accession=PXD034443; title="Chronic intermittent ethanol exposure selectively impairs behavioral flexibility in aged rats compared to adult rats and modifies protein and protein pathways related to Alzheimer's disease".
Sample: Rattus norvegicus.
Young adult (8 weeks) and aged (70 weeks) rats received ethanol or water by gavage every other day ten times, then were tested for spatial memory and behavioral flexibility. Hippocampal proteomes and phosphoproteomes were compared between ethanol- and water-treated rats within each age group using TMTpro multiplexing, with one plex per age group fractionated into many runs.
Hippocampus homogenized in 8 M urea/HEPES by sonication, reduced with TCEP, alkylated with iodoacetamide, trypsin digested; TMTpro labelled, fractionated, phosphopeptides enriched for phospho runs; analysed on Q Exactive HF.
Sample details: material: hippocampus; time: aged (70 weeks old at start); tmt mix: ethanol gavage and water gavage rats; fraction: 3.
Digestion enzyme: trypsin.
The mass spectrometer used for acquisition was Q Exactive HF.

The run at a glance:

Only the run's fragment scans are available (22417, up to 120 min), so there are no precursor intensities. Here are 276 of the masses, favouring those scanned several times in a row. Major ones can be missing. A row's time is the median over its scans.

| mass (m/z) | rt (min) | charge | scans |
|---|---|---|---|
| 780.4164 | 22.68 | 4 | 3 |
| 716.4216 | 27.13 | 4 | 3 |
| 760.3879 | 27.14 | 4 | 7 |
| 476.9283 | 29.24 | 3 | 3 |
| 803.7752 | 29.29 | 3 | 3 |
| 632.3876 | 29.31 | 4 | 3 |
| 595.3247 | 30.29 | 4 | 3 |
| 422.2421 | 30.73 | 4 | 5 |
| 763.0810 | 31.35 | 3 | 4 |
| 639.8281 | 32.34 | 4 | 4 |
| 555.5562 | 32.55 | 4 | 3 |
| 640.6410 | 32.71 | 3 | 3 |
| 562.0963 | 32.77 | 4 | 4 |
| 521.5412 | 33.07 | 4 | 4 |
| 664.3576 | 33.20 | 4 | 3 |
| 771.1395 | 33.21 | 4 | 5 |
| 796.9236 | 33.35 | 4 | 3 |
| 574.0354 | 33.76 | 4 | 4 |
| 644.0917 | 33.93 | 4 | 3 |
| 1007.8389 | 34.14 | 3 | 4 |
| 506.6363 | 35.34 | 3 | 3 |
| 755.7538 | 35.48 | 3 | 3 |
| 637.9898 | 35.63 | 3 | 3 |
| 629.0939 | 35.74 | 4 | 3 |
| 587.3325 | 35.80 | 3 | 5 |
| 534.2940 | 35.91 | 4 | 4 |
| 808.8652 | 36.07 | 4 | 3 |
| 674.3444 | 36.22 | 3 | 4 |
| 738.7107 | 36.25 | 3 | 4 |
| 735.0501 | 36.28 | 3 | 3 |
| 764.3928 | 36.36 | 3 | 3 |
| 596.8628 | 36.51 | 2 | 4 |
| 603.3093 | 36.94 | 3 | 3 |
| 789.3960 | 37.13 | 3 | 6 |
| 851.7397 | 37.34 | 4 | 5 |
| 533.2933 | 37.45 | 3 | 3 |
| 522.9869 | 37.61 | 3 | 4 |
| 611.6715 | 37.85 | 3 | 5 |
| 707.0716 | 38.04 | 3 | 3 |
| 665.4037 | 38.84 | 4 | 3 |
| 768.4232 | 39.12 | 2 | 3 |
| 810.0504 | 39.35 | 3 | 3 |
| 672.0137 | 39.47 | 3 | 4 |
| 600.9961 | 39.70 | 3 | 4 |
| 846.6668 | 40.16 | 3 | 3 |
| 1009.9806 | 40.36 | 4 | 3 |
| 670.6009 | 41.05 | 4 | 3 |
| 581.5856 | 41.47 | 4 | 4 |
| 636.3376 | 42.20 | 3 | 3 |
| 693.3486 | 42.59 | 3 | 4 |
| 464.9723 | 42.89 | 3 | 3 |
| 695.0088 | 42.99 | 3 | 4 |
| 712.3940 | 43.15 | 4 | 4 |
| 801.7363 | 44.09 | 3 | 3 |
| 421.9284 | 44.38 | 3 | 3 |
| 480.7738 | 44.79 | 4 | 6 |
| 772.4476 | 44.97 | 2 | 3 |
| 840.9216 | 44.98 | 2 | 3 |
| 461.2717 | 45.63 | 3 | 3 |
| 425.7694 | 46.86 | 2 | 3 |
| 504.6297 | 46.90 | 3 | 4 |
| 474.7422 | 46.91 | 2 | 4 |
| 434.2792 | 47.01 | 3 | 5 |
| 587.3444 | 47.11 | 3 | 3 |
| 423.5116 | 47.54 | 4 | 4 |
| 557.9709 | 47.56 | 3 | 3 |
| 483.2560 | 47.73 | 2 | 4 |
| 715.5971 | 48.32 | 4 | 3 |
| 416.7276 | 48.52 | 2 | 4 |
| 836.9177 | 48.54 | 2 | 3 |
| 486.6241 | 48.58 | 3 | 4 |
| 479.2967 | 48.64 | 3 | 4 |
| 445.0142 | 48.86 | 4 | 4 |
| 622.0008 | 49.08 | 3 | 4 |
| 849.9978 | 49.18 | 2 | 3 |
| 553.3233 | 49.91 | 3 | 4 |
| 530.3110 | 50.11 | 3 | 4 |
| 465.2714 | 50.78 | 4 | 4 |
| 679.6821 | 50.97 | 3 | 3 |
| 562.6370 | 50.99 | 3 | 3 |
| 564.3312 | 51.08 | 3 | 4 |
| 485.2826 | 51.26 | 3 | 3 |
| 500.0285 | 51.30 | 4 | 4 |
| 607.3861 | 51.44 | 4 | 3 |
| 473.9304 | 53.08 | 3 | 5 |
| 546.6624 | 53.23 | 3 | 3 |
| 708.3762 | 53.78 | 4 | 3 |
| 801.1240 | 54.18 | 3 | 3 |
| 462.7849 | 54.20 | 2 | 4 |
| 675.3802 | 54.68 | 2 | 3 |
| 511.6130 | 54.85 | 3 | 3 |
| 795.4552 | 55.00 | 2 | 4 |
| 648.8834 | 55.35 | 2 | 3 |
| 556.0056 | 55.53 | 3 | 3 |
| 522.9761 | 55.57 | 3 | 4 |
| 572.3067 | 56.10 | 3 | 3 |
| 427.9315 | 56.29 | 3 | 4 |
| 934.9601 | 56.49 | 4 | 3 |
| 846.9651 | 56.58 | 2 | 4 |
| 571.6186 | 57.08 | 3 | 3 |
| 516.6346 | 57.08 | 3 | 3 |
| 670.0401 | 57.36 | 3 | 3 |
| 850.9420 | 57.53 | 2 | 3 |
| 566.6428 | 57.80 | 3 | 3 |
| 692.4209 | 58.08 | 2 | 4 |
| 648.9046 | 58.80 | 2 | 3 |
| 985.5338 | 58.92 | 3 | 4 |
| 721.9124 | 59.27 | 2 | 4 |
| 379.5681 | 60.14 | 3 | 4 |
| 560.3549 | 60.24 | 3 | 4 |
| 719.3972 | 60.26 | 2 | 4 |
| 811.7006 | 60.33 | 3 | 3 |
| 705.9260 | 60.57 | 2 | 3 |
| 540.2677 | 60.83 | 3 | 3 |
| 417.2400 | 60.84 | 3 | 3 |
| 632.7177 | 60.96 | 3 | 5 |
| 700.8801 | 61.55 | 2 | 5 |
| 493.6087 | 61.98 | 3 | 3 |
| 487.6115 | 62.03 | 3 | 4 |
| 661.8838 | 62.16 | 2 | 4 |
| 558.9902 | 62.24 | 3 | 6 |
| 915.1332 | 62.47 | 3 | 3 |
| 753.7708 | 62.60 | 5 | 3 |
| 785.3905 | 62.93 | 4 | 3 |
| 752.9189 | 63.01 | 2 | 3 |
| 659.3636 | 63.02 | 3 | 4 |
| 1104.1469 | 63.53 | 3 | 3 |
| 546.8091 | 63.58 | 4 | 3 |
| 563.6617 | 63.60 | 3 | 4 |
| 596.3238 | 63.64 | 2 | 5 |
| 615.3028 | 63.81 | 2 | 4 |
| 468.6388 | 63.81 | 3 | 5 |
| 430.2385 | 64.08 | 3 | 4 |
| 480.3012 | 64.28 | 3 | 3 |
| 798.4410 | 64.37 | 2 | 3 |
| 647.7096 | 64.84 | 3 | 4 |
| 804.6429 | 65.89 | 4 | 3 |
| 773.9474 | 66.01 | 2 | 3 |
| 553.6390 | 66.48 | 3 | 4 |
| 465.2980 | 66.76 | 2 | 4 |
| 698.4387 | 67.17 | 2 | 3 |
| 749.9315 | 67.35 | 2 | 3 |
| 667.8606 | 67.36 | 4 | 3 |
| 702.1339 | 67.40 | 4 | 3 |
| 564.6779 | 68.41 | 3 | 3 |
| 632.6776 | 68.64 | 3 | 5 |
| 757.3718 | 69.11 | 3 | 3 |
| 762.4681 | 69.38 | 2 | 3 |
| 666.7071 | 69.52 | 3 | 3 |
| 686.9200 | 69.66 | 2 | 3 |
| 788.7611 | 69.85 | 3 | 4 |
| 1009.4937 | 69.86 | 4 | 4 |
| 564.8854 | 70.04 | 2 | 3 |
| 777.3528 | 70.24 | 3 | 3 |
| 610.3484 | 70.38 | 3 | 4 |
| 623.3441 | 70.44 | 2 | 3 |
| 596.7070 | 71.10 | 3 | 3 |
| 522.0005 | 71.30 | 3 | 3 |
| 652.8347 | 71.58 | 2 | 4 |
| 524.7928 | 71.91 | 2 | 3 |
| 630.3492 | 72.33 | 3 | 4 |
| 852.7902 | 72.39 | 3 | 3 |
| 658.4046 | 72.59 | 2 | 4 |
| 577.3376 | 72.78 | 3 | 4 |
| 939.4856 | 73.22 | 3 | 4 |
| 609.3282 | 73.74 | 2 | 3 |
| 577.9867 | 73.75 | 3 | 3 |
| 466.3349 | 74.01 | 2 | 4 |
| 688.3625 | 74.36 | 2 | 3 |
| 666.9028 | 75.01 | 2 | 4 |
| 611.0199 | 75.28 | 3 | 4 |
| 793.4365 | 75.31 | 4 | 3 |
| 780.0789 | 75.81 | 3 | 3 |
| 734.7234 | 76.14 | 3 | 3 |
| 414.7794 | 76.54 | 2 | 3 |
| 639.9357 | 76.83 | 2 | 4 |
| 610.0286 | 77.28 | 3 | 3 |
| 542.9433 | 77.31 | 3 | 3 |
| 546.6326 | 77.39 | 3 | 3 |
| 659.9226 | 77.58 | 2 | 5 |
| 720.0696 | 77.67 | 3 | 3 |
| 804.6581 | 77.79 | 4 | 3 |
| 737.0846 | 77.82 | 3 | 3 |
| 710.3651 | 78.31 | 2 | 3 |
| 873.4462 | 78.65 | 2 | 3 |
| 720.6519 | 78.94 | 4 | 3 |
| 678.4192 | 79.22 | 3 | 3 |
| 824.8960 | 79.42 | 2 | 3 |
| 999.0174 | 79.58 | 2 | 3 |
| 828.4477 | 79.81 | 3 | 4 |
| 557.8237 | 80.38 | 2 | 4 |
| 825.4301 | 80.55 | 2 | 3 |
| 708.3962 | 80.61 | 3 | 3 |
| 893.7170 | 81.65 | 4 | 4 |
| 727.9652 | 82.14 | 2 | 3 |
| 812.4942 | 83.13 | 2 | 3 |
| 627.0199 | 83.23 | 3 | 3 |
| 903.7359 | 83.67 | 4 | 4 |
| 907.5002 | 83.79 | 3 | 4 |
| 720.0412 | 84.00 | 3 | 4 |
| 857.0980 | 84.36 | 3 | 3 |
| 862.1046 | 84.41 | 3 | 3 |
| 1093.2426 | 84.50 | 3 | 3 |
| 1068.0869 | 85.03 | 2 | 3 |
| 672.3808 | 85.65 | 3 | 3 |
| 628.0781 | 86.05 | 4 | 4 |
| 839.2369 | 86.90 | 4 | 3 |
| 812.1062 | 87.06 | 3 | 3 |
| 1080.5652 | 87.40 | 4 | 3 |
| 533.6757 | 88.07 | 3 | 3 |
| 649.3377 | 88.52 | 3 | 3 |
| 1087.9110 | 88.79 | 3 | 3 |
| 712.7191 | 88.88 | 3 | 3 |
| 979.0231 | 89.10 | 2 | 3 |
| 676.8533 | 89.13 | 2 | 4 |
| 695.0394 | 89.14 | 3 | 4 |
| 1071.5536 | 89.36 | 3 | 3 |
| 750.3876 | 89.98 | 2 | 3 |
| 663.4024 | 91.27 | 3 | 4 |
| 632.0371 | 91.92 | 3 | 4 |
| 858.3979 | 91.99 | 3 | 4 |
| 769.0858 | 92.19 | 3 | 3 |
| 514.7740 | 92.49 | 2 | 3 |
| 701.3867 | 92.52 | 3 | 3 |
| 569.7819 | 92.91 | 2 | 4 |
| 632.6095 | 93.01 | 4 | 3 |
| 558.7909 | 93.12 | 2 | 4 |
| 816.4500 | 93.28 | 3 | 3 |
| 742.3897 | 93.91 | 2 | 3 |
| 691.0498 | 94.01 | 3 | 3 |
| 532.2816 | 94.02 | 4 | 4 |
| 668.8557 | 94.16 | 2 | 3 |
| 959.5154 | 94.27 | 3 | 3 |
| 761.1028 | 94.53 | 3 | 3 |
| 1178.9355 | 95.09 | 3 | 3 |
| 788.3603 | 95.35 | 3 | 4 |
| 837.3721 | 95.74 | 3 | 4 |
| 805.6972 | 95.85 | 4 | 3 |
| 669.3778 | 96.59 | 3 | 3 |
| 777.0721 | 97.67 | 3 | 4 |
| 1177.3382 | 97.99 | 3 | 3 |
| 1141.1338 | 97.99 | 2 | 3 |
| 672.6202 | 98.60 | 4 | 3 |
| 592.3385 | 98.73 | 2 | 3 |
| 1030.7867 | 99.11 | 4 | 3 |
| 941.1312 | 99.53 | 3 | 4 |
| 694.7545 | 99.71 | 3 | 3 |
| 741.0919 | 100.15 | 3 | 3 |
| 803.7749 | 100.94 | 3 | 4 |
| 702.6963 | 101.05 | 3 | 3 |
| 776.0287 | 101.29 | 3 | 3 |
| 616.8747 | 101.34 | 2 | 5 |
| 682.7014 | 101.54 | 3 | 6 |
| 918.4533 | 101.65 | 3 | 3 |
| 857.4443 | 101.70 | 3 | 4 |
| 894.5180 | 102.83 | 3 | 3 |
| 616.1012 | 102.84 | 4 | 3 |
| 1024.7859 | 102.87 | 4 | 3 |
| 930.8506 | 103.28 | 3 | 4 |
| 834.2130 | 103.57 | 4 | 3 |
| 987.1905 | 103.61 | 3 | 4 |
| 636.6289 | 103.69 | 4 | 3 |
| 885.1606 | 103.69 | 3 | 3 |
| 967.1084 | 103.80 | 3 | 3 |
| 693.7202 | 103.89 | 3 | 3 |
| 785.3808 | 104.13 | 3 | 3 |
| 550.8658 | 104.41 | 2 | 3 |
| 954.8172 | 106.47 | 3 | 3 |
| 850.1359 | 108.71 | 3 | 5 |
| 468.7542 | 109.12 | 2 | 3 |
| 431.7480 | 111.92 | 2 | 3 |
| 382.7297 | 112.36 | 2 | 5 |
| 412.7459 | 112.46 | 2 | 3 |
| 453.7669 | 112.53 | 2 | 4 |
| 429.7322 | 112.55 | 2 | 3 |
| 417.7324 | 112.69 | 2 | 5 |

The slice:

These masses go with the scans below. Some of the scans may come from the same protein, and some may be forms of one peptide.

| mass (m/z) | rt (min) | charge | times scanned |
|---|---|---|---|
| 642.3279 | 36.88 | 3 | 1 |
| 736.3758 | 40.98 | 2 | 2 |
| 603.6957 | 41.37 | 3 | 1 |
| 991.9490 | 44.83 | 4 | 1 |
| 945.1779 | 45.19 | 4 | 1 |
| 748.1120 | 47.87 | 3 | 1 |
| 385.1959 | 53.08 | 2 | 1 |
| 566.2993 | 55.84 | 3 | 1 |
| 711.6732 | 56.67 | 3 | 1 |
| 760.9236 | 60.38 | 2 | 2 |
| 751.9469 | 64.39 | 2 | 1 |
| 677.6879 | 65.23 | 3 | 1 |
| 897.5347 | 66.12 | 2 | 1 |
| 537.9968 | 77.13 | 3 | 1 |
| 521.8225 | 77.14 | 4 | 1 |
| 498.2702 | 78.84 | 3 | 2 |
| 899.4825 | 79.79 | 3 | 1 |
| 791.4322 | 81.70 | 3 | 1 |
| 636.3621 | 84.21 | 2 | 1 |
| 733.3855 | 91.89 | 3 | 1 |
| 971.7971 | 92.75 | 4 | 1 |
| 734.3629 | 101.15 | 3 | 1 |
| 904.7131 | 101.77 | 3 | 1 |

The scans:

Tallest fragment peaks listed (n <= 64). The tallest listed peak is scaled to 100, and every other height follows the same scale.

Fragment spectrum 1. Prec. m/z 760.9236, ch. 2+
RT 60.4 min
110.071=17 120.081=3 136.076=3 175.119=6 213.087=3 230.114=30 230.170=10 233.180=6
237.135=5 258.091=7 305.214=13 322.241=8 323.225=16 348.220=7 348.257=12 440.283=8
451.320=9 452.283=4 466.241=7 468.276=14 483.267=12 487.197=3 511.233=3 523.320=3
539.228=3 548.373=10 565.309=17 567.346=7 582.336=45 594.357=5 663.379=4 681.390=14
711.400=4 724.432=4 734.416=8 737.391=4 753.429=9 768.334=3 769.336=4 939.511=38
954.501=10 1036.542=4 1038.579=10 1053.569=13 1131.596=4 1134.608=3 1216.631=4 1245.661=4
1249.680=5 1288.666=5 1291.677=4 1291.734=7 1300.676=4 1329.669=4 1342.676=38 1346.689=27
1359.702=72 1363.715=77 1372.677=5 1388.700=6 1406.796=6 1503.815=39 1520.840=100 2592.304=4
Assignment: (+304.21)-YVGSLDVPRPN 99%
Source protein: Carboxyl-terminal PDZ ligand of neuronal nitric oxide synthase protein (Nos1ap, O54960)
Interpreted peaks:
* 1520.840 = precursor
* 582.336 = y5
* 939.511 = b6
* 230.114 = y2
* 565.309 = y5-NH3
* 468.276 = b1
* 305.214 = whole tag
* 1053.569 = y10
* 483.267 = y4
* 954.501 = y9
* 1038.579 = b7
* 440.283 = a1
* 1291.734 = b9
* 567.346 = b2
* 466.241 = y4-NH3
* 711.400 = b4
* 1036.542 = y10-NH3
* 213.087 = y2-NH3
* 136.076 = Imm-Y

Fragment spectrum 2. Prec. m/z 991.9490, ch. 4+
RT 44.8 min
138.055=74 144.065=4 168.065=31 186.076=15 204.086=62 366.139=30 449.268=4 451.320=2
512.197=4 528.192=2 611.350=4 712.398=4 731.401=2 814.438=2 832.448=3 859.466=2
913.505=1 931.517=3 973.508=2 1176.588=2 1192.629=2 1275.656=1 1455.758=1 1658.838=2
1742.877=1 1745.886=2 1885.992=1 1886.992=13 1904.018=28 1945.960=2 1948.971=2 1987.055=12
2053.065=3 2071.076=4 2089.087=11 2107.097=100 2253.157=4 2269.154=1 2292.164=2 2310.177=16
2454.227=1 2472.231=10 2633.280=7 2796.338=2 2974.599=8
Assignment: (+304.21)-GSPGQTVNFTC(+57.02)K(+304.21), glycosylated (about 2061 Da of glycan, composition uncertain) 90%
Source protein: Tyrosine-protein phosphatase non-receptor type substrate 1 (Sirpa, P97710)
Interpreted peaks:
* 2107.097 = Y1
* 138.055 = HexNAc fragment oxonium
* 204.086 = HexNAc oxonium
* 168.065 = HexNAc-2H2O oxonium
* 366.139 = HexHexNAc oxonium
* 1904.018 = Y0
* 2310.177 = Y2
* 186.076 = HexNAc-H2O oxonium
* 2472.231 = Y3
* 712.398 = y3
* 2253.157 = Y1+Fuc
* 144.065 = HexNAc fragment oxonium
* 512.197 = HexHexNAcFuc oxonium
* 449.268 = b2
* 611.350 = y2
* 931.517 = b7
* 832.448 = b6
* 859.466 = y4
* 731.401 = b5
* 451.320 = y1
* 528.192 = Hex2HexNAc oxonium
* 973.508 = y5
* 1192.629 = b9
* 814.438 = b6-H2O
* 2796.338 = Y5
* 1455.758 = y10
* 913.505 = b7-H2O
* 1275.656 = b10-H2O

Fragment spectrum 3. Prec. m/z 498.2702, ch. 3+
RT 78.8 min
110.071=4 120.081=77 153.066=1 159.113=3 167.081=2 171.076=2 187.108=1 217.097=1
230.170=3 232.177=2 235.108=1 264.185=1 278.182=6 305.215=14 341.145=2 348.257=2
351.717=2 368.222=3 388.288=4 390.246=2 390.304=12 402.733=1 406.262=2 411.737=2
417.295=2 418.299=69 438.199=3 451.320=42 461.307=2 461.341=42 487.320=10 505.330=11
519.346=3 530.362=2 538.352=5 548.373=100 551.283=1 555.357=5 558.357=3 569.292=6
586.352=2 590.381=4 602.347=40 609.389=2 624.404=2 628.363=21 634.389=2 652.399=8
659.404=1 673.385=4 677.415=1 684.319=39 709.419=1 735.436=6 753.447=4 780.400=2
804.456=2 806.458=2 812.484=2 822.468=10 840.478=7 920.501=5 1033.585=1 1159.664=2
Assignment: (+304.21)-LC(+47.98)DFNPK(+304.21) 90%
Source protein: Clathrin light chain B (Cltb, P08082) (or a close relative)
Interpreted peaks:
* 548.373 = y2
* 120.081 = Imm-F
* 418.299 = b1
* 451.320 = y1
* 684.319 = b3
* 305.215 = whole tag
* 390.304 = a1
* 569.292 = b2
* 530.362 = y2-H2O
* 551.283 = b2-H2O

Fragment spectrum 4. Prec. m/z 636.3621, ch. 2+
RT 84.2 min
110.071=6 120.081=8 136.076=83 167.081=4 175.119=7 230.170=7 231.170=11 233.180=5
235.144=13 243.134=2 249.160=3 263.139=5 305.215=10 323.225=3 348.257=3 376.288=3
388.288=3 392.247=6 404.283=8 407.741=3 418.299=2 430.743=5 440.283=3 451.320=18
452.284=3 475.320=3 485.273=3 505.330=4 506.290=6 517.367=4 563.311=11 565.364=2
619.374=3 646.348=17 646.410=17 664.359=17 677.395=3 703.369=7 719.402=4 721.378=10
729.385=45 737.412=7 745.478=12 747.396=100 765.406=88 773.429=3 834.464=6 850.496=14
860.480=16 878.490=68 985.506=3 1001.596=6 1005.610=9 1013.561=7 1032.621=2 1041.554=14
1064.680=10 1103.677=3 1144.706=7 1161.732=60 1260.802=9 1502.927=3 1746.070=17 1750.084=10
Assignment: (+304.21)-SGGGTTLYVL 99%
Source protein: Tyrosine-protein phosphatase non-receptor type substrate 1 (Sirpa, P97710)
Interpreted peaks:
* 747.396 = b6-H2O
* 765.406 = b6
* 136.076 = Imm-Y
* 878.490 = b7
* 664.359 = b5
* 646.348 = b5-H2O
* 860.480 = b7-H2O
* 1041.554 = b8
* 850.496 = a7
* 235.144 = internal-YV-CO
* 231.170 = y2
* 563.311 = b4
* 305.215 = whole tag
* 1013.561 = a8
* 737.412 = a6
* 392.247 = b1
* 506.290 = b3
* 263.139 = internal-YV

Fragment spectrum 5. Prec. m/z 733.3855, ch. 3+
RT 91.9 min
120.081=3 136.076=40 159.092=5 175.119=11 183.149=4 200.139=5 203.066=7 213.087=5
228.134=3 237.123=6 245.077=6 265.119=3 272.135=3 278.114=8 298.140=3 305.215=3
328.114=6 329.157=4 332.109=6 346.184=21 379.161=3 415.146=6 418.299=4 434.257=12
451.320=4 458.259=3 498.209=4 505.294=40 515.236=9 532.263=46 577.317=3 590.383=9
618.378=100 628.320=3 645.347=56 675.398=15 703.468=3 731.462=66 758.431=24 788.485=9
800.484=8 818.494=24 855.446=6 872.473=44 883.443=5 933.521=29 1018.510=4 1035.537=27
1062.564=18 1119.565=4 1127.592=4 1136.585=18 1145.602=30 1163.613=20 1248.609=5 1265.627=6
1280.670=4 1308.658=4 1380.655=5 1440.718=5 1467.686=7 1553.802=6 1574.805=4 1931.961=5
Assignment: (+304.21)-EALLSDETYNIIWGNR 99%
Source protein: Transmembrane protein 68 (Tmem68, D3ZF19)
Interpreted peaks:
* 618.378 = b3
* 731.462 = b4
* 645.347 = y5
* 532.263 = y4
* 872.473 = y7
* 136.076 = Imm-Y
* 505.294 = b2
* 1145.602 = b8-H2O
* 933.521 = b6
* 1035.537 = y8
* 818.494 = b5
* 758.431 = y6
* 346.184 = y3
* 1163.613 = b8
* 1062.564 = b7
* 1136.585 = y9
* 434.257 = b1
* 175.119 = y1
* 515.236 = y4-NH3
* 590.383 = a3
* 278.114 = internal-YN
* 800.484 = b5-H2O
* 203.066 = internal-SD
* 1467.686 = y12
* 245.077 = internal-DE
* 1265.627 = y10
* 1553.802 = b11
* 332.109 = internal-SDE
* 855.446 = y7-NH3
* 237.123 = internal-TY-CO
* 159.092 = Imm-W
* 1440.718 = b10
* 1380.655 = y11
* 1248.609 = y10-NH3
* 200.139 = internal-NI-CO
* 329.157 = y3-NH3
* 1119.565 = y9-NH3
* 1018.510 = y8-NH3
* 1308.658 = b9-H2O
* 228.134 = internal-NI
* 379.161 = internal-TYN
* 703.468 = a4
* 628.320 = y5-NH3
* 272.135 = y2-NH3
* 265.119 = internal-TY
* 305.215 = whole tag

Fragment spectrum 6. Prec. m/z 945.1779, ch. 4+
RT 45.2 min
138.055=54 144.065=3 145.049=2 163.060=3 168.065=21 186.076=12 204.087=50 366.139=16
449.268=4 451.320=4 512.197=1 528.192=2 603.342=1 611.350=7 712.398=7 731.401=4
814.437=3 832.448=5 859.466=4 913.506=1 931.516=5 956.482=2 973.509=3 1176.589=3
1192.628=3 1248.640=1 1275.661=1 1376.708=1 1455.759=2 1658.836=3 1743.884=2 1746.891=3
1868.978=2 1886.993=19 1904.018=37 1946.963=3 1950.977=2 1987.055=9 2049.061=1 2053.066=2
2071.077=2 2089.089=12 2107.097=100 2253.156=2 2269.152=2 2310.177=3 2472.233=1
Assignment: (+304.21)-GSPGQTVNFTC(+57.02)K(+304.21) with an N-glycan of about 1874 Da, composition not settled 90%
Source protein: Tyrosine-protein phosphatase non-receptor type substrate 1 (Sirpa, P97710)
Interpreted peaks:
* 2107.097 = Y1
* 138.055 = HexNAc fragment oxonium
* 204.087 = HexNAc oxonium
* 1904.018 = Y0
* 168.065 = HexNAc-2H2O oxonium
* 366.139 = HexHexNAc oxonium
* 186.076 = HexNAc-H2O oxonium
* 611.350 = y2
* 712.398 = y3
* 931.516 = b7
* 832.448 = b6
* 449.268 = b2
* 731.401 = b5
* 859.466 = y4
* 451.320 = y1
* 1192.628 = b9
* 144.065 = HexNAc fragment oxonium
* 814.437 = b6-H2O
* 2310.177 = Y2
* 973.509 = y5
* 528.192 = Hex2HexNAc oxonium
* 2253.156 = Y1+Fuc
* 1455.759 = y10
* 956.482 = y5-NH3
* 512.197 = HexHexNAcFuc oxonium
* 913.506 = b7-H2O
* 603.342 = b4
* 2472.233 = Y3
* 1275.661 = b10-H2O

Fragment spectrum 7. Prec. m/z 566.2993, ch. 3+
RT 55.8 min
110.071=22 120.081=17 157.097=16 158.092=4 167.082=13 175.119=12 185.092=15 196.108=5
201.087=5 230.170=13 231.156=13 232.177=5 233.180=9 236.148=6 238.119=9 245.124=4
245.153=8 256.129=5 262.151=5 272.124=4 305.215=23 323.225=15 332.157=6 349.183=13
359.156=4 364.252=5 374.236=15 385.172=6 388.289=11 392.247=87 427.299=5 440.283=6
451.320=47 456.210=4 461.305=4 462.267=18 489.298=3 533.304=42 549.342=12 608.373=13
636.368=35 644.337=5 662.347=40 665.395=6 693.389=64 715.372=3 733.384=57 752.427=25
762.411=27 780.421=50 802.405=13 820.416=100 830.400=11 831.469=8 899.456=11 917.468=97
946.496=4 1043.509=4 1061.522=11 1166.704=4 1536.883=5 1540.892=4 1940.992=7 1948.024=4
Assignment: (+304.21)-SPFGSPSAEALSSR 99%
Source protein: GRB2 associated regulator of MAPK1 subtype 1 (Garem1, A0A8I6AHF4)
Interpreted peaks:
* 820.416 = y8
* 917.468 = y9
* 392.247 = b1
* 693.389 = b4
* 733.384 = y7
* 780.421 = b5
* 533.304 = y5
* 662.347 = y6
* 636.368 = b3
* 762.411 = b5-H2O
* 752.427 = a5
* 305.215 = whole tag
* 462.267 = y4
* 120.081 = Imm-F
* 157.097 = internal-SP-CO
* 185.092 = internal-SP
* 802.405 = y8-H2O
* 349.183 = y3
* 608.373 = a3
* 167.082 = internal-SP-H2O
* 175.119 = y1
* 1061.522 = y11
* 899.456 = y9-H2O
* 238.119 = internal-PSA-H2O
* 385.172 = internal-PSAE
* 665.395 = a4
* 332.157 = y3-NH3
* 201.087 = internal-AE
* 364.252 = a1
* 644.337 = y6-H2O
* 262.151 = y2
* 256.129 = internal-PSA
* 1043.509 = y11-H2O
* 946.496 = b7-H2O
* 272.124 = internal-SPS
* 158.092 = y1-NH3
* 456.210 = internal-PSAEA
* 461.305 = a2
* 245.124 = y2-NH3
* 359.156 = internal-SAEA
* 715.372 = y7-H2O
* 489.298 = b2

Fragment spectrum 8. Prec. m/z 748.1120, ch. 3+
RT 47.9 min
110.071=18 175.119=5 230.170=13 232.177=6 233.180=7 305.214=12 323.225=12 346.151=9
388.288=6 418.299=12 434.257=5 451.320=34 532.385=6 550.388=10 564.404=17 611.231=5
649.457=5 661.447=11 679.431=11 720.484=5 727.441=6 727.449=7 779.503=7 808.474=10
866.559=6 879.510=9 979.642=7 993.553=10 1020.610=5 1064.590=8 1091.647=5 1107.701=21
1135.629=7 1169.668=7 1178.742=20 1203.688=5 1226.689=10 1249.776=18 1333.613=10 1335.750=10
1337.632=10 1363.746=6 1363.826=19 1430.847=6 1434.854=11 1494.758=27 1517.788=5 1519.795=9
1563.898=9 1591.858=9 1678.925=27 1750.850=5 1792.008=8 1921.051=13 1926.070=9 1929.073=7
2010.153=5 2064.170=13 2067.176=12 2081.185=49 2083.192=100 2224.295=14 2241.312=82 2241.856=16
Assignment: (+304.21)-EK(+304.21)LQAANAEDIK(+304.21) 99%
Source protein: Nucleobindin-1 (Nucb1, Q63083)
Interpreted peaks:
* 451.320 = y1
* 1678.925 = b10
* 1107.701 = b4
* 1178.742 = b5
* 1363.826 = b7
* 1249.776 = b6
* 564.404 = y2
* 305.214 = whole tag
* 679.431 = y3
* 1434.854 = b8
* 993.553 = y6
* 808.474 = y4
* 879.510 = y5
* 1563.898 = b9
* 1792.008 = b11
* 1064.590 = y7
* 979.642 = b3
* 1135.629 = y8
* 866.559 = b2
* 434.257 = b1

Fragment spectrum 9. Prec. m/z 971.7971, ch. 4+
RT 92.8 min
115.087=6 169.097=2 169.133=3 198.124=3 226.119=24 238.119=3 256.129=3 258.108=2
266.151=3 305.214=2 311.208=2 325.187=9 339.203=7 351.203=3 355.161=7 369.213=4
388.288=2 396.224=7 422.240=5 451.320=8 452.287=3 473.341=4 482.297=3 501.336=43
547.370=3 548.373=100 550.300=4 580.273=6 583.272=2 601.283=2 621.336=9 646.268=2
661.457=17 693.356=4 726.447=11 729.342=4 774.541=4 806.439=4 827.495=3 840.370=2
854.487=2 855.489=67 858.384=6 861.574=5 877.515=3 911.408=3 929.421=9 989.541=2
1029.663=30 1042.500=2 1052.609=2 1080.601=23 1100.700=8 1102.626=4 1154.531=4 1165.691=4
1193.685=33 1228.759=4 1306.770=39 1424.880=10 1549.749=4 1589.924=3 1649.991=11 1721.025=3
Assignment: (+304.21)-PVPQEPQILPSVSTEQEAPQPVQAPASLLPK(+304.21) 99%
Source protein: Similar to human chromosome 1 open reading frame 198 (C19h1orf198, D3ZY47)
Interpreted peaks:
* 548.373 = y2
* 855.489 = b5
* 501.336 = b2
* 1306.770 = b9
* 1193.685 = b8
* 1029.663 = y7
* 226.119 = internal-PQ
* 1080.601 = b7
* 661.457 = y3
* 726.447 = b4
* 1649.991 = y13
* 1424.880 = y11
* 621.336 = internal-PQPVQA
* 325.187 = internal-VPQ
* 1100.700 = y8
* 451.320 = y1
* 339.203 = internal-PQI
* 355.161 = internal-PQE
* 396.224 = internal-PVQA
* 580.273 = internal-PQEPQ
* 422.240 = internal-PQPV
* 861.574 = y5
* 550.300 = internal-PQPVQ
* 473.341 = a2
* 369.213 = internal-PASL
* 774.541 = y4
* 693.356 = internal-PQEPQI
* 1165.691 = a8
* 1228.759 = y9
* 1721.025 = y14
* 256.129 = internal-PAS
* 482.297 = internal-PASLL
* 238.119 = internal-PAS-H2O
* 452.287 = internal-PQIL
* 827.495 = a5
* 198.124 = internal-PQ-CO
* 1589.924 = b12
* 305.214 = whole tag
* 258.108 = internal-QE
* 601.283 = internal-PSVSTE
* 169.097 = internal-AP
* 1052.609 = a7

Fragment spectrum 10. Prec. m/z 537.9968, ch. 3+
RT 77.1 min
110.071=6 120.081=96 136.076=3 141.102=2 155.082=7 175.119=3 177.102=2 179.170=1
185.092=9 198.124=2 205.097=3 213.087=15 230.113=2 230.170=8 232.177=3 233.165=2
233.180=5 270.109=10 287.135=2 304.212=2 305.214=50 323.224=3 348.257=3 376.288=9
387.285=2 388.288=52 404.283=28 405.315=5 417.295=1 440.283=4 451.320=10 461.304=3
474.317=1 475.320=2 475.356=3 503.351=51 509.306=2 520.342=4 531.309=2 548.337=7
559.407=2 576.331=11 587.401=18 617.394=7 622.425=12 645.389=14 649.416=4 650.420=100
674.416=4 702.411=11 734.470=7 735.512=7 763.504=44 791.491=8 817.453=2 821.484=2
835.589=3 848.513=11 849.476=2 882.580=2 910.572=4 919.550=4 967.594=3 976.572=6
Assignment: (+304.21)-VVFIFGPD(-18.01)K(+304.21) 90%
Source protein: Peroxiredoxin-6 (Prdx6, O35244)
Interpreted peaks:
* 650.420 = b3
* 120.081 = Imm-F
* 503.351 = b2
* 305.214 = whole tag
* 763.504 = b4
* 404.283 = b1
* 645.389 = y3
* 622.425 = a3
* 702.411 = y4
* 451.320 = y1
* 376.288 = a1
* 155.082 = internal-GP
* 735.512 = a4
* 548.337 = y2
* 910.572 = b5
* 475.356 = a2
* 205.097 = internal-FG
* 967.594 = b6
* 882.580 = a5
* 531.309 = y2-NH3
* 849.476 = y5
* 177.102 = internal-FG-CO

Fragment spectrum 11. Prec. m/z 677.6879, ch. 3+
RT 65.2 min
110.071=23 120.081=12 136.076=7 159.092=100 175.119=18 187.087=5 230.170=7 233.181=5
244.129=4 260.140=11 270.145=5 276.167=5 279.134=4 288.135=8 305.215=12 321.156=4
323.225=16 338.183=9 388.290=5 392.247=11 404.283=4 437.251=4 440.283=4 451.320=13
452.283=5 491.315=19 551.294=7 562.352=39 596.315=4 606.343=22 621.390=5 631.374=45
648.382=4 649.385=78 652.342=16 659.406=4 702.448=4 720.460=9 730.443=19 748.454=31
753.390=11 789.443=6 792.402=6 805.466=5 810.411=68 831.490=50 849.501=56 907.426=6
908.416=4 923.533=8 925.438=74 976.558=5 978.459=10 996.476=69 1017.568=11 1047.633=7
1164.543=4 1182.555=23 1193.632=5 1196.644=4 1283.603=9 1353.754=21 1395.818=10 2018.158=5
Assignment: (+304.21)-SVASVTWADGTTNVYR 99%
Source protein: E3 ubiquitin-protein ligase MIB2 (Mib2, Q68LP1)
Interpreted peaks:
* 159.092 = Imm-W
* 649.385 = b4
* 925.438 = y8
* 996.476 = y9
* 810.411 = y7
* 849.501 = b6
* 831.490 = b6-H2O
* 631.374 = b4-H2O
* 562.352 = b3
* 748.454 = b5
* 1182.555 = y10
* 491.315 = b2
* 730.443 = b5-H2O
* 175.119 = y1
* 652.342 = y5
* 305.215 = whole tag
* 1017.568 = b7-H2O
* 392.247 = b1
* 260.140 = internal-TW-CO
* 753.390 = y6
* 978.459 = y9-H2O
* 1283.603 = y11
* 720.460 = a5
* 338.183 = y2
* 288.135 = internal-TW
* 136.076 = Imm-Y
* 551.294 = y4
* 907.426 = y8-H2O
* 792.402 = y7-H2O
* 621.390 = a4
* 1164.543 = y10-H2O
* 908.416 = y8-NH3
* 437.251 = y3
* 321.156 = y2-NH3

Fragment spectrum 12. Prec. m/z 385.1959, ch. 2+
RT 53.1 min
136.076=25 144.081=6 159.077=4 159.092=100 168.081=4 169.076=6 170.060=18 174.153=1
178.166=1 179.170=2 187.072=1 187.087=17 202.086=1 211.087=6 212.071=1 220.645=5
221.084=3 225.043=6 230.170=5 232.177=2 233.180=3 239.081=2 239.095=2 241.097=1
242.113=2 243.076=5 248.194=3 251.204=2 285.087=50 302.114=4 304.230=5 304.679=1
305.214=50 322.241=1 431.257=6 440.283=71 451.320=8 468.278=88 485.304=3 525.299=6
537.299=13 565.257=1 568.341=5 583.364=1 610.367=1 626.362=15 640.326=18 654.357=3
Assignment: unknown

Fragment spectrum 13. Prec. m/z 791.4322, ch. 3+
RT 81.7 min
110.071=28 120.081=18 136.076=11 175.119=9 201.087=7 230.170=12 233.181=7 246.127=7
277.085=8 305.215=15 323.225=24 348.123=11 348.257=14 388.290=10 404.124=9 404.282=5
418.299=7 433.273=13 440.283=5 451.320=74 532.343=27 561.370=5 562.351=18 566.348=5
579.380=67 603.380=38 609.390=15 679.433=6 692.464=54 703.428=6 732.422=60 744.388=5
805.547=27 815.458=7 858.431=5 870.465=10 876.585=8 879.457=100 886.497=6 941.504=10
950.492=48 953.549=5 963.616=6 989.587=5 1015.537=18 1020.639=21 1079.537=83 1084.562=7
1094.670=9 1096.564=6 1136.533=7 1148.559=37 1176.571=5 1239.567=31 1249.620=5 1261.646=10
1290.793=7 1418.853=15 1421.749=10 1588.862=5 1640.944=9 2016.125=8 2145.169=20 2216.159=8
Assignment: (+304.21)-QVAEM(+15.99)AEC(+57.02)IGSALIQK(+304.21) 99%
Source protein: Long-chain-fatty-acid--CoA ligase 1 (Acsl1, P18163)
Interpreted peaks:
* 879.457 = b5
* 1079.537 = b7
* 451.320 = y1
* 579.380 = y2
* 732.422 = b4
* 692.464 = y3
* 950.492 = b6
* 603.380 = b3
* 1239.567 = b8
* 532.343 = b2
* 805.547 = y4
* 1020.639 = y7
* 562.351 = y2-NH3
* 1015.537 = b7-CH4SO
* 305.215 = whole tag
* 433.273 = b1
* 348.123 = internal-AEM(+15.99)
* 876.585 = y5
* 277.085 = internal-EM(+15.99)
* 201.087 = internal-AE
* 815.458 = b5-CH4SO
* 963.616 = y6
* 886.497 = b6-CH4SO
* 561.370 = y2-H2O

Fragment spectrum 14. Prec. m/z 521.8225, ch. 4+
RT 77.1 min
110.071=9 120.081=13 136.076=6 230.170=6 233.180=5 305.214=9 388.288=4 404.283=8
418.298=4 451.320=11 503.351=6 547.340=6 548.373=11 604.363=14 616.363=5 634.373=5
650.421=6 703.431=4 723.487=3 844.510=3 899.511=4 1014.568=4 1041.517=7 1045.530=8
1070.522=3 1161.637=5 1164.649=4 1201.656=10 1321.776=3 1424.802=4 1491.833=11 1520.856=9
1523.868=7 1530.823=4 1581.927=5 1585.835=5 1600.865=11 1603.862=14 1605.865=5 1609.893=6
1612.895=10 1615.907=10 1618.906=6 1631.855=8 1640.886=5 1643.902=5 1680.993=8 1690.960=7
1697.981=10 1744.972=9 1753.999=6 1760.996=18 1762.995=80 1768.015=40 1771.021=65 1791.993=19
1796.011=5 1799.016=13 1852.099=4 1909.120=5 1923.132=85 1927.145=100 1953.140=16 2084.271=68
Assignment: (+304.21)-VVFIFGPDK(+304.21)K(+304.21) plus a sodium ion in place of a proton (+21.982 Da), site not determined 40%
Source protein: Peroxiredoxin-6 (Prdx6, O35244), if the peptide is right
Interpreted peaks:
* 2084.271 = precursor
* 120.081 = Imm-F
* 451.320 = y1
* 1201.656 = b8
* 305.214 = whole tag
* 404.283 = b1
* 1680.993 = y9
* 503.351 = b2
* 650.421 = b3
* 1581.927 = y8
* 1321.776 = y6

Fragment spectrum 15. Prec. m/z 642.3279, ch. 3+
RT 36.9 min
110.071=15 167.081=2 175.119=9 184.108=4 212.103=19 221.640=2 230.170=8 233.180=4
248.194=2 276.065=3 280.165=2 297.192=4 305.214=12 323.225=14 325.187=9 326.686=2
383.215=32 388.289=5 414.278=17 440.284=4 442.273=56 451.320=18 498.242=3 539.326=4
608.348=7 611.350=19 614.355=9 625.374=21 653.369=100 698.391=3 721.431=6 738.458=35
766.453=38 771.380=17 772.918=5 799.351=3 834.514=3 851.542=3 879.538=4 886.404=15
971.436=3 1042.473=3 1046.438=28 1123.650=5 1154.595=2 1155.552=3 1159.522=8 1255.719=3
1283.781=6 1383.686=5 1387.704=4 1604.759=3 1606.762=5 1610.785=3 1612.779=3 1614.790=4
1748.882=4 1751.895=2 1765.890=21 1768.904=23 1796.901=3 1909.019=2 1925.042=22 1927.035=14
Assignment: (+304.21)-HPNIIC(+57.02)DC(+57.02)C(+57.02)K(+304.21) 99%
Source protein: E3 ubiquitin-protein ligase MIB2 (Mib2, Q68LP1)
Interpreted peaks:
* 653.369 = b3
* 442.273 = b1
* 766.453 = b4
* 738.458 = a4
* 1046.438 = y5
* 625.374 = a3
* 212.103 = internal-PN
* 611.350 = y2
* 451.320 = y1
* 771.380 = y3
* 414.278 = a1
* 886.404 = y4
* 110.071 = Imm-H
* 305.214 = whole tag
* 325.187 = internal-PNI
* 1159.522 = y6
* 539.326 = b2
* 184.108 = internal-PN-CO
* 879.538 = b5
* 276.065 = internal-C(+57.02)D
* 851.542 = a5
* 221.640 = b1^2+
* 1154.595 = b7

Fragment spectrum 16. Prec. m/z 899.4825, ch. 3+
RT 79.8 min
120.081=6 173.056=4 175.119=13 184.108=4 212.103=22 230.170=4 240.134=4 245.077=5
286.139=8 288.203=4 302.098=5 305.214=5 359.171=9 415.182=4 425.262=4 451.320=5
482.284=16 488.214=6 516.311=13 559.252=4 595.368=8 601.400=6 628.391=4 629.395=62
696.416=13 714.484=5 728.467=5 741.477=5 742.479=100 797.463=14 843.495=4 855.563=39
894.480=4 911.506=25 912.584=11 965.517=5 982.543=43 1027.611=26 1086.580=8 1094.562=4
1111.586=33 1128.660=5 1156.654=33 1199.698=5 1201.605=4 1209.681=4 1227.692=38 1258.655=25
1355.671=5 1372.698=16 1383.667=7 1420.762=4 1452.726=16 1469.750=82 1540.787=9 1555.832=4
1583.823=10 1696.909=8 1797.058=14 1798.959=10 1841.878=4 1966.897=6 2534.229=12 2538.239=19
Assignment: (+304.21)-PGGLLLGDEAPNFEANTTIGHIR 99%
Source protein: Peroxiredoxin-6 (Prdx6, O35244)
Interpreted peaks:
* 742.479 = b5
* 1469.750 = y13
* 629.395 = b4
* 982.543 = y9
* 855.563 = b6
* 1227.692 = b10
* 1111.586 = y10
* 1156.654 = b9
* 1027.611 = b8
* 1258.655 = y11
* 911.506 = y8
* 212.103 = internal-PN
* 1452.726 = y13-NH3
* 1372.698 = y12
* 482.284 = y4
* 797.463 = y7
* 175.119 = y1
* 696.416 = y6
* 516.311 = b3
* 912.584 = b7
* 1540.787 = y14
* 359.171 = internal-PNF
* 595.368 = y5
* 286.139 = internal-LGD
* 488.214 = internal-PNFE
* 601.400 = a4
* 120.081 = Imm-F
* 714.484 = a5
* 305.214 = whole tag
* 1355.671 = y12-NH3
* 1199.698 = a10
* 965.517 = y9-NH3
* 245.077 = internal-DE
* 302.098 = internal-GDE
* 1128.660 = a9
* 184.108 = internal-PN-CO
* 173.056 = internal-GD
* 1094.562 = y10-NH3
* 894.480 = y8-NH3
* 288.203 = y2
* 415.182 = internal-LGDE
* 425.262 = y3
* 1209.681 = b10-H2O
* 1841.878 = y17
* 559.252 = internal-PNFEA

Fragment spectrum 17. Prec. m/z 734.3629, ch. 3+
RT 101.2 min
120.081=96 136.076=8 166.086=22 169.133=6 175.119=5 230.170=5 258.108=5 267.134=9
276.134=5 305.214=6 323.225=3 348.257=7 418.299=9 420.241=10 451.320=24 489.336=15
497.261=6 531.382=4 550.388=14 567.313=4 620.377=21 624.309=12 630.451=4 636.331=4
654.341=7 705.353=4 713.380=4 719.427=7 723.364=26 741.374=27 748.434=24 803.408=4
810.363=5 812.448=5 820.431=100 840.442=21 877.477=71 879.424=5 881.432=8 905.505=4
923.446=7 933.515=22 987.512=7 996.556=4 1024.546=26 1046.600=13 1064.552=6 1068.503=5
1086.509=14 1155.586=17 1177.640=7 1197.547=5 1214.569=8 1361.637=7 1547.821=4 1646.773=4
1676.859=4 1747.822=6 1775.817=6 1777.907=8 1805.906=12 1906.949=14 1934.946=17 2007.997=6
Assignment: (+304.21)-DFSSVFQYLREEETF 99%
Source protein: 3-hydroxyisobutyrate dehydrogenase, mitochondrial (Hibadh, P29266)
Interpreted peaks:
* 120.081 = Imm-F
* 741.374 = b4
* 723.364 = b4-H2O
* 166.086 = y1
* 840.442 = b5
* 1934.946 = b13
* 1086.509 = y8
* 1906.949 = a13
* 1805.906 = b12
* 420.241 = b1
* 267.134 = y2
* 1214.569 = y9
* 1777.907 = a12
* 136.076 = Imm-Y
* 923.446 = y7
* 1361.637 = y10
* 654.341 = b3
* 987.512 = b6
* 305.214 = whole tag
* 1197.547 = y9-NH3
* 810.363 = y6
* 812.448 = a5
* 1068.503 = y8-H2O
* 567.313 = b2
* 636.331 = b3-H2O
* 1547.821 = b10
* 1676.859 = b11
* 713.380 = a4

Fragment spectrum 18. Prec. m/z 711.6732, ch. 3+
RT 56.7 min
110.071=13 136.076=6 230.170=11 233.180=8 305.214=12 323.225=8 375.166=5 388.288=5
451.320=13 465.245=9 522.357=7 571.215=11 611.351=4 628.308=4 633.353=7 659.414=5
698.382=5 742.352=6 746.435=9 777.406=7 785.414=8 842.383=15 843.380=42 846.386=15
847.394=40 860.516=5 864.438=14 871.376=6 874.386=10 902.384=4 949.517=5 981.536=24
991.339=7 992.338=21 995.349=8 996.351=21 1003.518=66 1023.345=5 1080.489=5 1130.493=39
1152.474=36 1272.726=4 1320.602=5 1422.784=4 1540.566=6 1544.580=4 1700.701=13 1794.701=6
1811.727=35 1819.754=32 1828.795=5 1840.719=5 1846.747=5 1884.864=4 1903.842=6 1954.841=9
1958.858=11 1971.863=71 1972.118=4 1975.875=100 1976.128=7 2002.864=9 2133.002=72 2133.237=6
Assignment: (+304.21)-C(+57.02)YNC(+57.02)LDPVSSC(+57.02)K(+304.21) with a sodium ion in place of a proton (+21.982 Da); the site is not settled 40%
Source protein: CD59 glycoprotein (Cd59, P27274), if the peptide is right
Interpreted peaks:
* 2133.002 = precursor
* 1152.474 = b6
* 981.536 = y6
* 451.320 = y1
* 305.214 = whole tag
* 874.386 = a4
* 465.245 = b1
* 785.414 = y4
* 742.352 = b3
* 136.076 = Imm-Y
* 698.382 = y3
* 902.384 = b4
* 628.308 = b2
* 611.351 = y2

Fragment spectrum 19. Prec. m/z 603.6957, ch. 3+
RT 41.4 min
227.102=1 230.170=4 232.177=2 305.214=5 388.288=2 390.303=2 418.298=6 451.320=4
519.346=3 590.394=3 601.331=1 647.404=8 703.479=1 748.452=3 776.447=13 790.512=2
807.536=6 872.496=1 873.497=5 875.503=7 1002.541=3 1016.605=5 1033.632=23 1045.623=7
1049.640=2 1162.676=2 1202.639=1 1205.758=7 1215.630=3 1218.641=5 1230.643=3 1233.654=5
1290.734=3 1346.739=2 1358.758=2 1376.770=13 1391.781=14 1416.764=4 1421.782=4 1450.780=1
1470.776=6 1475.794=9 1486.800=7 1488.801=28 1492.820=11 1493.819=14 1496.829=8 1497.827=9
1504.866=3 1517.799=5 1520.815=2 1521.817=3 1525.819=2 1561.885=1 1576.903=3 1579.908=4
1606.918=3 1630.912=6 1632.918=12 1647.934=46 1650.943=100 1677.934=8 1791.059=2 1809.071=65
Assignment: (+304.21)-LTQEPESIRK(+304.21) 99%
Source protein: Clathrin light chain B (Cltb, P08082)
Interpreted peaks:
* 1809.071 = precursor
* 1033.632 = y6
* 1391.781 = y9
* 776.447 = b4
* 647.404 = b3
* 418.298 = b1
* 807.536 = y4
* 1016.605 = y6-NH3
* 305.214 = whole tag
* 873.497 = b5
* 451.320 = y1
* 1002.541 = b6
* 519.346 = b2
* 590.394 = y2-NH3
* 1290.734 = y8
* 748.452 = a4
* 1162.676 = y7
* 1358.758 = b9
* 790.512 = y4-NH3
* 390.303 = a1
* 703.479 = y3-NH3

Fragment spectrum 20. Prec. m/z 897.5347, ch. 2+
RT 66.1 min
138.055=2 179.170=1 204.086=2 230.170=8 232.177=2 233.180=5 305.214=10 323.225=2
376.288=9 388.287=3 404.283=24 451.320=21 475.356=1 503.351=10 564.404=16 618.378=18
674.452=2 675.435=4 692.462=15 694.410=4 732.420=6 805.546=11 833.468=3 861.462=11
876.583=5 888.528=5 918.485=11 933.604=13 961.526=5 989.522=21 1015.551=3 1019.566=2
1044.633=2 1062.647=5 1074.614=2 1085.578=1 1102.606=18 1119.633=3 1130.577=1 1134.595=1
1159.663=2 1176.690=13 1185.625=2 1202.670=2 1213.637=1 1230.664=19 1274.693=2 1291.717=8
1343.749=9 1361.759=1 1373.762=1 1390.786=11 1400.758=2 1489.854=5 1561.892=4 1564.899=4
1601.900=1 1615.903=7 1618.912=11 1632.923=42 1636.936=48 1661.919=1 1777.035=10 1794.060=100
Assignment: (+304.21)-VVDNEGALQLK(+304.21) 99%
Source protein: WD repeat domain 13 (Wdr13, G3V6Q3)
Interpreted peaks:
* 1794.060 = precursor
* 404.283 = b1
* 451.320 = y1
* 989.522 = b7
* 1230.664 = b9
* 618.378 = b3
* 1102.606 = b8
* 564.404 = y2
* 692.462 = y3
* 933.604 = y6
* 1176.690 = y8
* 1390.786 = y10
* 918.485 = b6
* 861.462 = b5
* 805.546 = y4
* 503.351 = b2
* 305.214 = whole tag
* 1343.749 = b10
* 376.288 = a1
* 1291.717 = y9
* 732.420 = b4
* 1062.647 = y7
* 888.528 = precursor-H2O^2+
* 961.526 = a7
* 876.583 = y5
* 675.435 = y3-NH3
* 833.468 = a5
* 1202.670 = a9
* 1074.614 = a8
* 674.452 = y3-H2O
* 1274.693 = y9-NH3
* 1044.633 = y7-H2O
* 1159.663 = y8-NH3
* 475.356 = a2
* 1373.762 = y10-NH3
* 1085.578 = b8-NH3
* 1213.637 = b9-NH3

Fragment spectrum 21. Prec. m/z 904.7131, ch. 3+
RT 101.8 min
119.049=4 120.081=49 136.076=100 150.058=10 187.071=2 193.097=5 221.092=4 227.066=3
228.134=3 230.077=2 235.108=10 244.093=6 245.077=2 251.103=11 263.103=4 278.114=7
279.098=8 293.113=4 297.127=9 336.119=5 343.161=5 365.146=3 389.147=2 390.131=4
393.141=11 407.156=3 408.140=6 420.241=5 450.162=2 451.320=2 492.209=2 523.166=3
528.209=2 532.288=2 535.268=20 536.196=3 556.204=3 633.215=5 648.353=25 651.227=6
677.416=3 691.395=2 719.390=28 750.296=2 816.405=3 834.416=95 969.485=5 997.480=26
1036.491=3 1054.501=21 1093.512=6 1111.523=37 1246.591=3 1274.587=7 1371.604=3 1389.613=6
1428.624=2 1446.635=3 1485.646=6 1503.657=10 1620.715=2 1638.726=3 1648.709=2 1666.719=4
Assignment: (+304.21)-DDLADYGGYDGGYVQDYEDFM 99%
Source protein: Eukaryotic translation initiation factor 3 subunit J (Eif3j, A0JPM9)
Interpreted peaks:
* 136.076 = Imm-Y
* 834.416 = b5
* 120.081 = Imm-F
* 1111.523 = b8
* 719.390 = b4
* 997.480 = b6
* 648.353 = b3
* 1054.501 = b7
* 535.268 = b2
* 251.103 = internal-DY-CO
* 393.141 = internal-DYGG
* 150.058 = y1
* 235.108 = internal-DF-CO
* 1503.657 = b12
* 297.127 = y2
* 279.098 = internal-DY
* 278.114 = internal-YGG
* 1274.587 = b9
* 408.140 = internal-DYE
* 1389.613 = b10
* 244.093 = internal-QD
* 1093.512 = b8-H2O
* 1485.646 = b12-H2O
* 343.161 = internal-VQD
* 969.485 = a6
* 193.097 = internal-YG-CO
* 420.241 = b1
* 336.119 = internal-DYG
* 390.131 = internal-DYE-H2O
* 1666.719 = b13
* 263.103 = internal-DF
* 221.092 = internal-YG
* 293.113 = internal-YE
* 1446.635 = b11
* 1036.491 = b7-H2O
* 407.156 = internal-QDY
* 228.134 = internal-VQ
* 1246.591 = a9
* 816.405 = b5-H2O
* 227.066 = internal-ED-H2O
* 1371.604 = b10-H2O
* 523.166 = internal-DYED
* 1638.726 = a13
* 536.196 = internal-QDYE
* 1428.624 = b11-H2O
* 245.077 = internal-ED
* 1648.709 = b13-H2O
* 691.395 = a4
* 230.077 = internal-DGG
* 187.071 = internal-AD

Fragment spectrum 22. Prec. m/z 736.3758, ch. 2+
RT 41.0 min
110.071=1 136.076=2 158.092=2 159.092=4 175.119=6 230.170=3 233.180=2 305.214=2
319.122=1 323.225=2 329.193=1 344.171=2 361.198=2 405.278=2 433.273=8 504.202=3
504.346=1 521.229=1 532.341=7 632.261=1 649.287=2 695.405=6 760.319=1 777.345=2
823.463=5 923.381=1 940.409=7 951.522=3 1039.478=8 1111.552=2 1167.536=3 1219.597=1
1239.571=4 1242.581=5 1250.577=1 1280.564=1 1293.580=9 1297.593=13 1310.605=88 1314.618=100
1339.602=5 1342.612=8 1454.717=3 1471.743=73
Assignment: (+304.21)-QVYQQC(+57.02)WR 99%
Source protein: CD59 glycoprotein (Cd59, P27274)
Interpreted peaks:
* 1471.743 = precursor
* 1039.478 = y7
* 433.273 = b1
* 940.409 = y6
* 532.341 = b2
* 175.119 = y1
* 695.405 = b3
* 823.463 = b4
* 159.092 = Imm-W
* 951.522 = b5
* 504.202 = y3-NH3
* 777.345 = y5
* 344.171 = y2-NH3
* 305.214 = whole tag
* 1111.552 = b6
* 361.198 = y2
* 649.287 = y4
* 158.092 = y1-NH3
* 136.076 = Imm-Y
* 405.278 = a1
* 521.229 = y3
* 504.346 = a2
* 760.319 = y5-NH3
* 923.381 = y6-NH3
* 632.261 = y4-NH3

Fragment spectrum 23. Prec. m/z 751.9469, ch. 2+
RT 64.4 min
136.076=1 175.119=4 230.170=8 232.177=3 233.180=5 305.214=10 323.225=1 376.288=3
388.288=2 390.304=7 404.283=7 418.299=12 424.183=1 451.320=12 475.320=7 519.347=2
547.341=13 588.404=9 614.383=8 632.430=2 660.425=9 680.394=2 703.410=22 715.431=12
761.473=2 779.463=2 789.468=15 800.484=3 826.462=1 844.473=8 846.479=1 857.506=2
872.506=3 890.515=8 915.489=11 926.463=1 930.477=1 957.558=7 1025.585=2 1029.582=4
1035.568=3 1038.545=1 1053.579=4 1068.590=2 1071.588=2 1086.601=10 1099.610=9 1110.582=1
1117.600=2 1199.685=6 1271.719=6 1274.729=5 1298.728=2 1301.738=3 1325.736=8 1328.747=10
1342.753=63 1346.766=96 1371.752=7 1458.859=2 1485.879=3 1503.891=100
Assignment: (+304.21)-VALPDGATVTVR 90%
Source protein: Sorting nexin-27 (Snx27, Q8K4V4)
Interpreted peaks:
* 703.410 = y7
* 915.489 = y9
* 305.214 = whole tag
* 1099.610 = y11
* 588.404 = b3
* 404.283 = b1
* 475.320 = b2
* 1029.582 = b8
* 175.119 = y1
* 376.288 = a1
* 800.484 = b5
* 857.506 = b6

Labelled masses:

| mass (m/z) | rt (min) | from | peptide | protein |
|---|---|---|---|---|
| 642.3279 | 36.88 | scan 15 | (+304.21)-HPNIIC(+57.02)DC(+57.02)C(+57.02)K(+304.21) | Mib2 |
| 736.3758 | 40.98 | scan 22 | (+304.21)-QVYQQC(+57.02)WR | Cd59 |
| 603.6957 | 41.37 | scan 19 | (+304.21)-LTQEPESIRK(+304.21) | Cltb |
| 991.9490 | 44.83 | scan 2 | (+304.21)-GSPGQTVNFTC(+57.02)K(+304.21) carrying about 2061 Da of N-glycan of unsettled composition | Sirpa |
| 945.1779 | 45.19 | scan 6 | (+304.21)-GSPGQTVNFTC(+57.02)K(+304.21) with an N-glycan of about 1874 Da, composition not settled | Sirpa |
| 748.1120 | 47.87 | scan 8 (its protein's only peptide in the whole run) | (+304.21)-EK(+304.21)LQAANAEDIK(+304.21) | Nucb1 (rests on one peptide) |
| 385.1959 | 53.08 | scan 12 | unknown | - |
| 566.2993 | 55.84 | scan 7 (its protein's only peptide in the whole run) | (+304.21)-SPFGSPSAEALSSR | Garem1 (rests on one peptide) |
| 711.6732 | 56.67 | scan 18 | (+304.21)-C(+57.02)YNC(+57.02)LDPVSSC(+57.02)K(+304.21), carrying a sodium ion in place of a proton (+21.982 Da) at an undetermined site (only a guess) | Cd59, if the peptide is right |
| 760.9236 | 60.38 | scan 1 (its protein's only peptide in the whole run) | (+304.21)-YVGSLDVPRPN | Nos1ap (rests on one peptide) |
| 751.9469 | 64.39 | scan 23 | (+304.21)-VALPDGATVTVR | Snx27 |
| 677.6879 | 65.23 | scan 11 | (+304.21)-SVASVTWADGTTNVYR | Mib2 |
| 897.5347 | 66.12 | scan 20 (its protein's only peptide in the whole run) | (+304.21)-VVDNEGALQLK(+304.21) | Wdr13 (rests on one peptide) |
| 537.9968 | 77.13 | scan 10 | (+304.21)-VVFIFGPD(-18.01)K(+304.21) | Prdx6 |
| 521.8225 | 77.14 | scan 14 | (+304.21)-VVFIFGPDK(+304.21)K(+304.21) with a sodium ion in place of a proton (+21.982 Da); the site is not settled (only a guess) | Prdx6, if the peptide is right |
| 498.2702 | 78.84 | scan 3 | (+304.21)-LC(+47.98)DFNPK(+304.21) | Cltb (or a close relative) |
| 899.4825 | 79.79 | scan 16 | (+304.21)-PGGLLLGDEAPNFEANTTIGHIR | Prdx6 |
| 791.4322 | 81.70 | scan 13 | (+304.21)-QVAEM(+15.99)AEC(+57.02)IGSALIQK(+304.21) | Acsl1 |
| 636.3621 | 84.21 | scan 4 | (+304.21)-SGGGTTLYVL | Sirpa |
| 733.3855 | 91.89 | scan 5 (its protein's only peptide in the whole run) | (+304.21)-EALLSDETYNIIWGNR | Tmem68 (rests on one peptide) |
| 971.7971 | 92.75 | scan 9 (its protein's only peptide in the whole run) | (+304.21)-PVPQEPQILPSVSTEQEAPQPVQAPASLLPK(+304.21) | C19h1orf198 (rests on one peptide) |
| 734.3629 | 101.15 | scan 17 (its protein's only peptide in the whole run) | (+304.21)-DFSSVFQYLREEETF | Hibadh (rests on one peptide) |
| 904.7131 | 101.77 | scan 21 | (+304.21)-DDLADYGGYDGGYVQDYEDFM | Eif3j |

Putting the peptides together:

- Scans 2, 4 and 6: 2 peptides of Tyrosine-protein phosphatase non-receptor type substrate 1 (Sirpa, P97710). These scans cover residues 138-147 and 162-173 of its 509 residues.
- Scans 3 and 19: 2 peptides of Clathrin light chain B (Cltb, P08082). These scans cover residues 96-105 and 198-204 of its 229 residues. 1 of the peptides could also come from a close relative.
- Scans 10 and 16: 2 peptides of Peroxiredoxin-6 (Prdx6, O35244). These scans cover residues 2-24 and 133-141 of its 224 residues. Scan 14 may belong here too.
- Scans 11 and 15: 2 peptides of E3 ubiquitin-protein ligase MIB2 (Mib2, Q68LP1). These scans cover residues 86-95 and 197-212 of its 971 residues.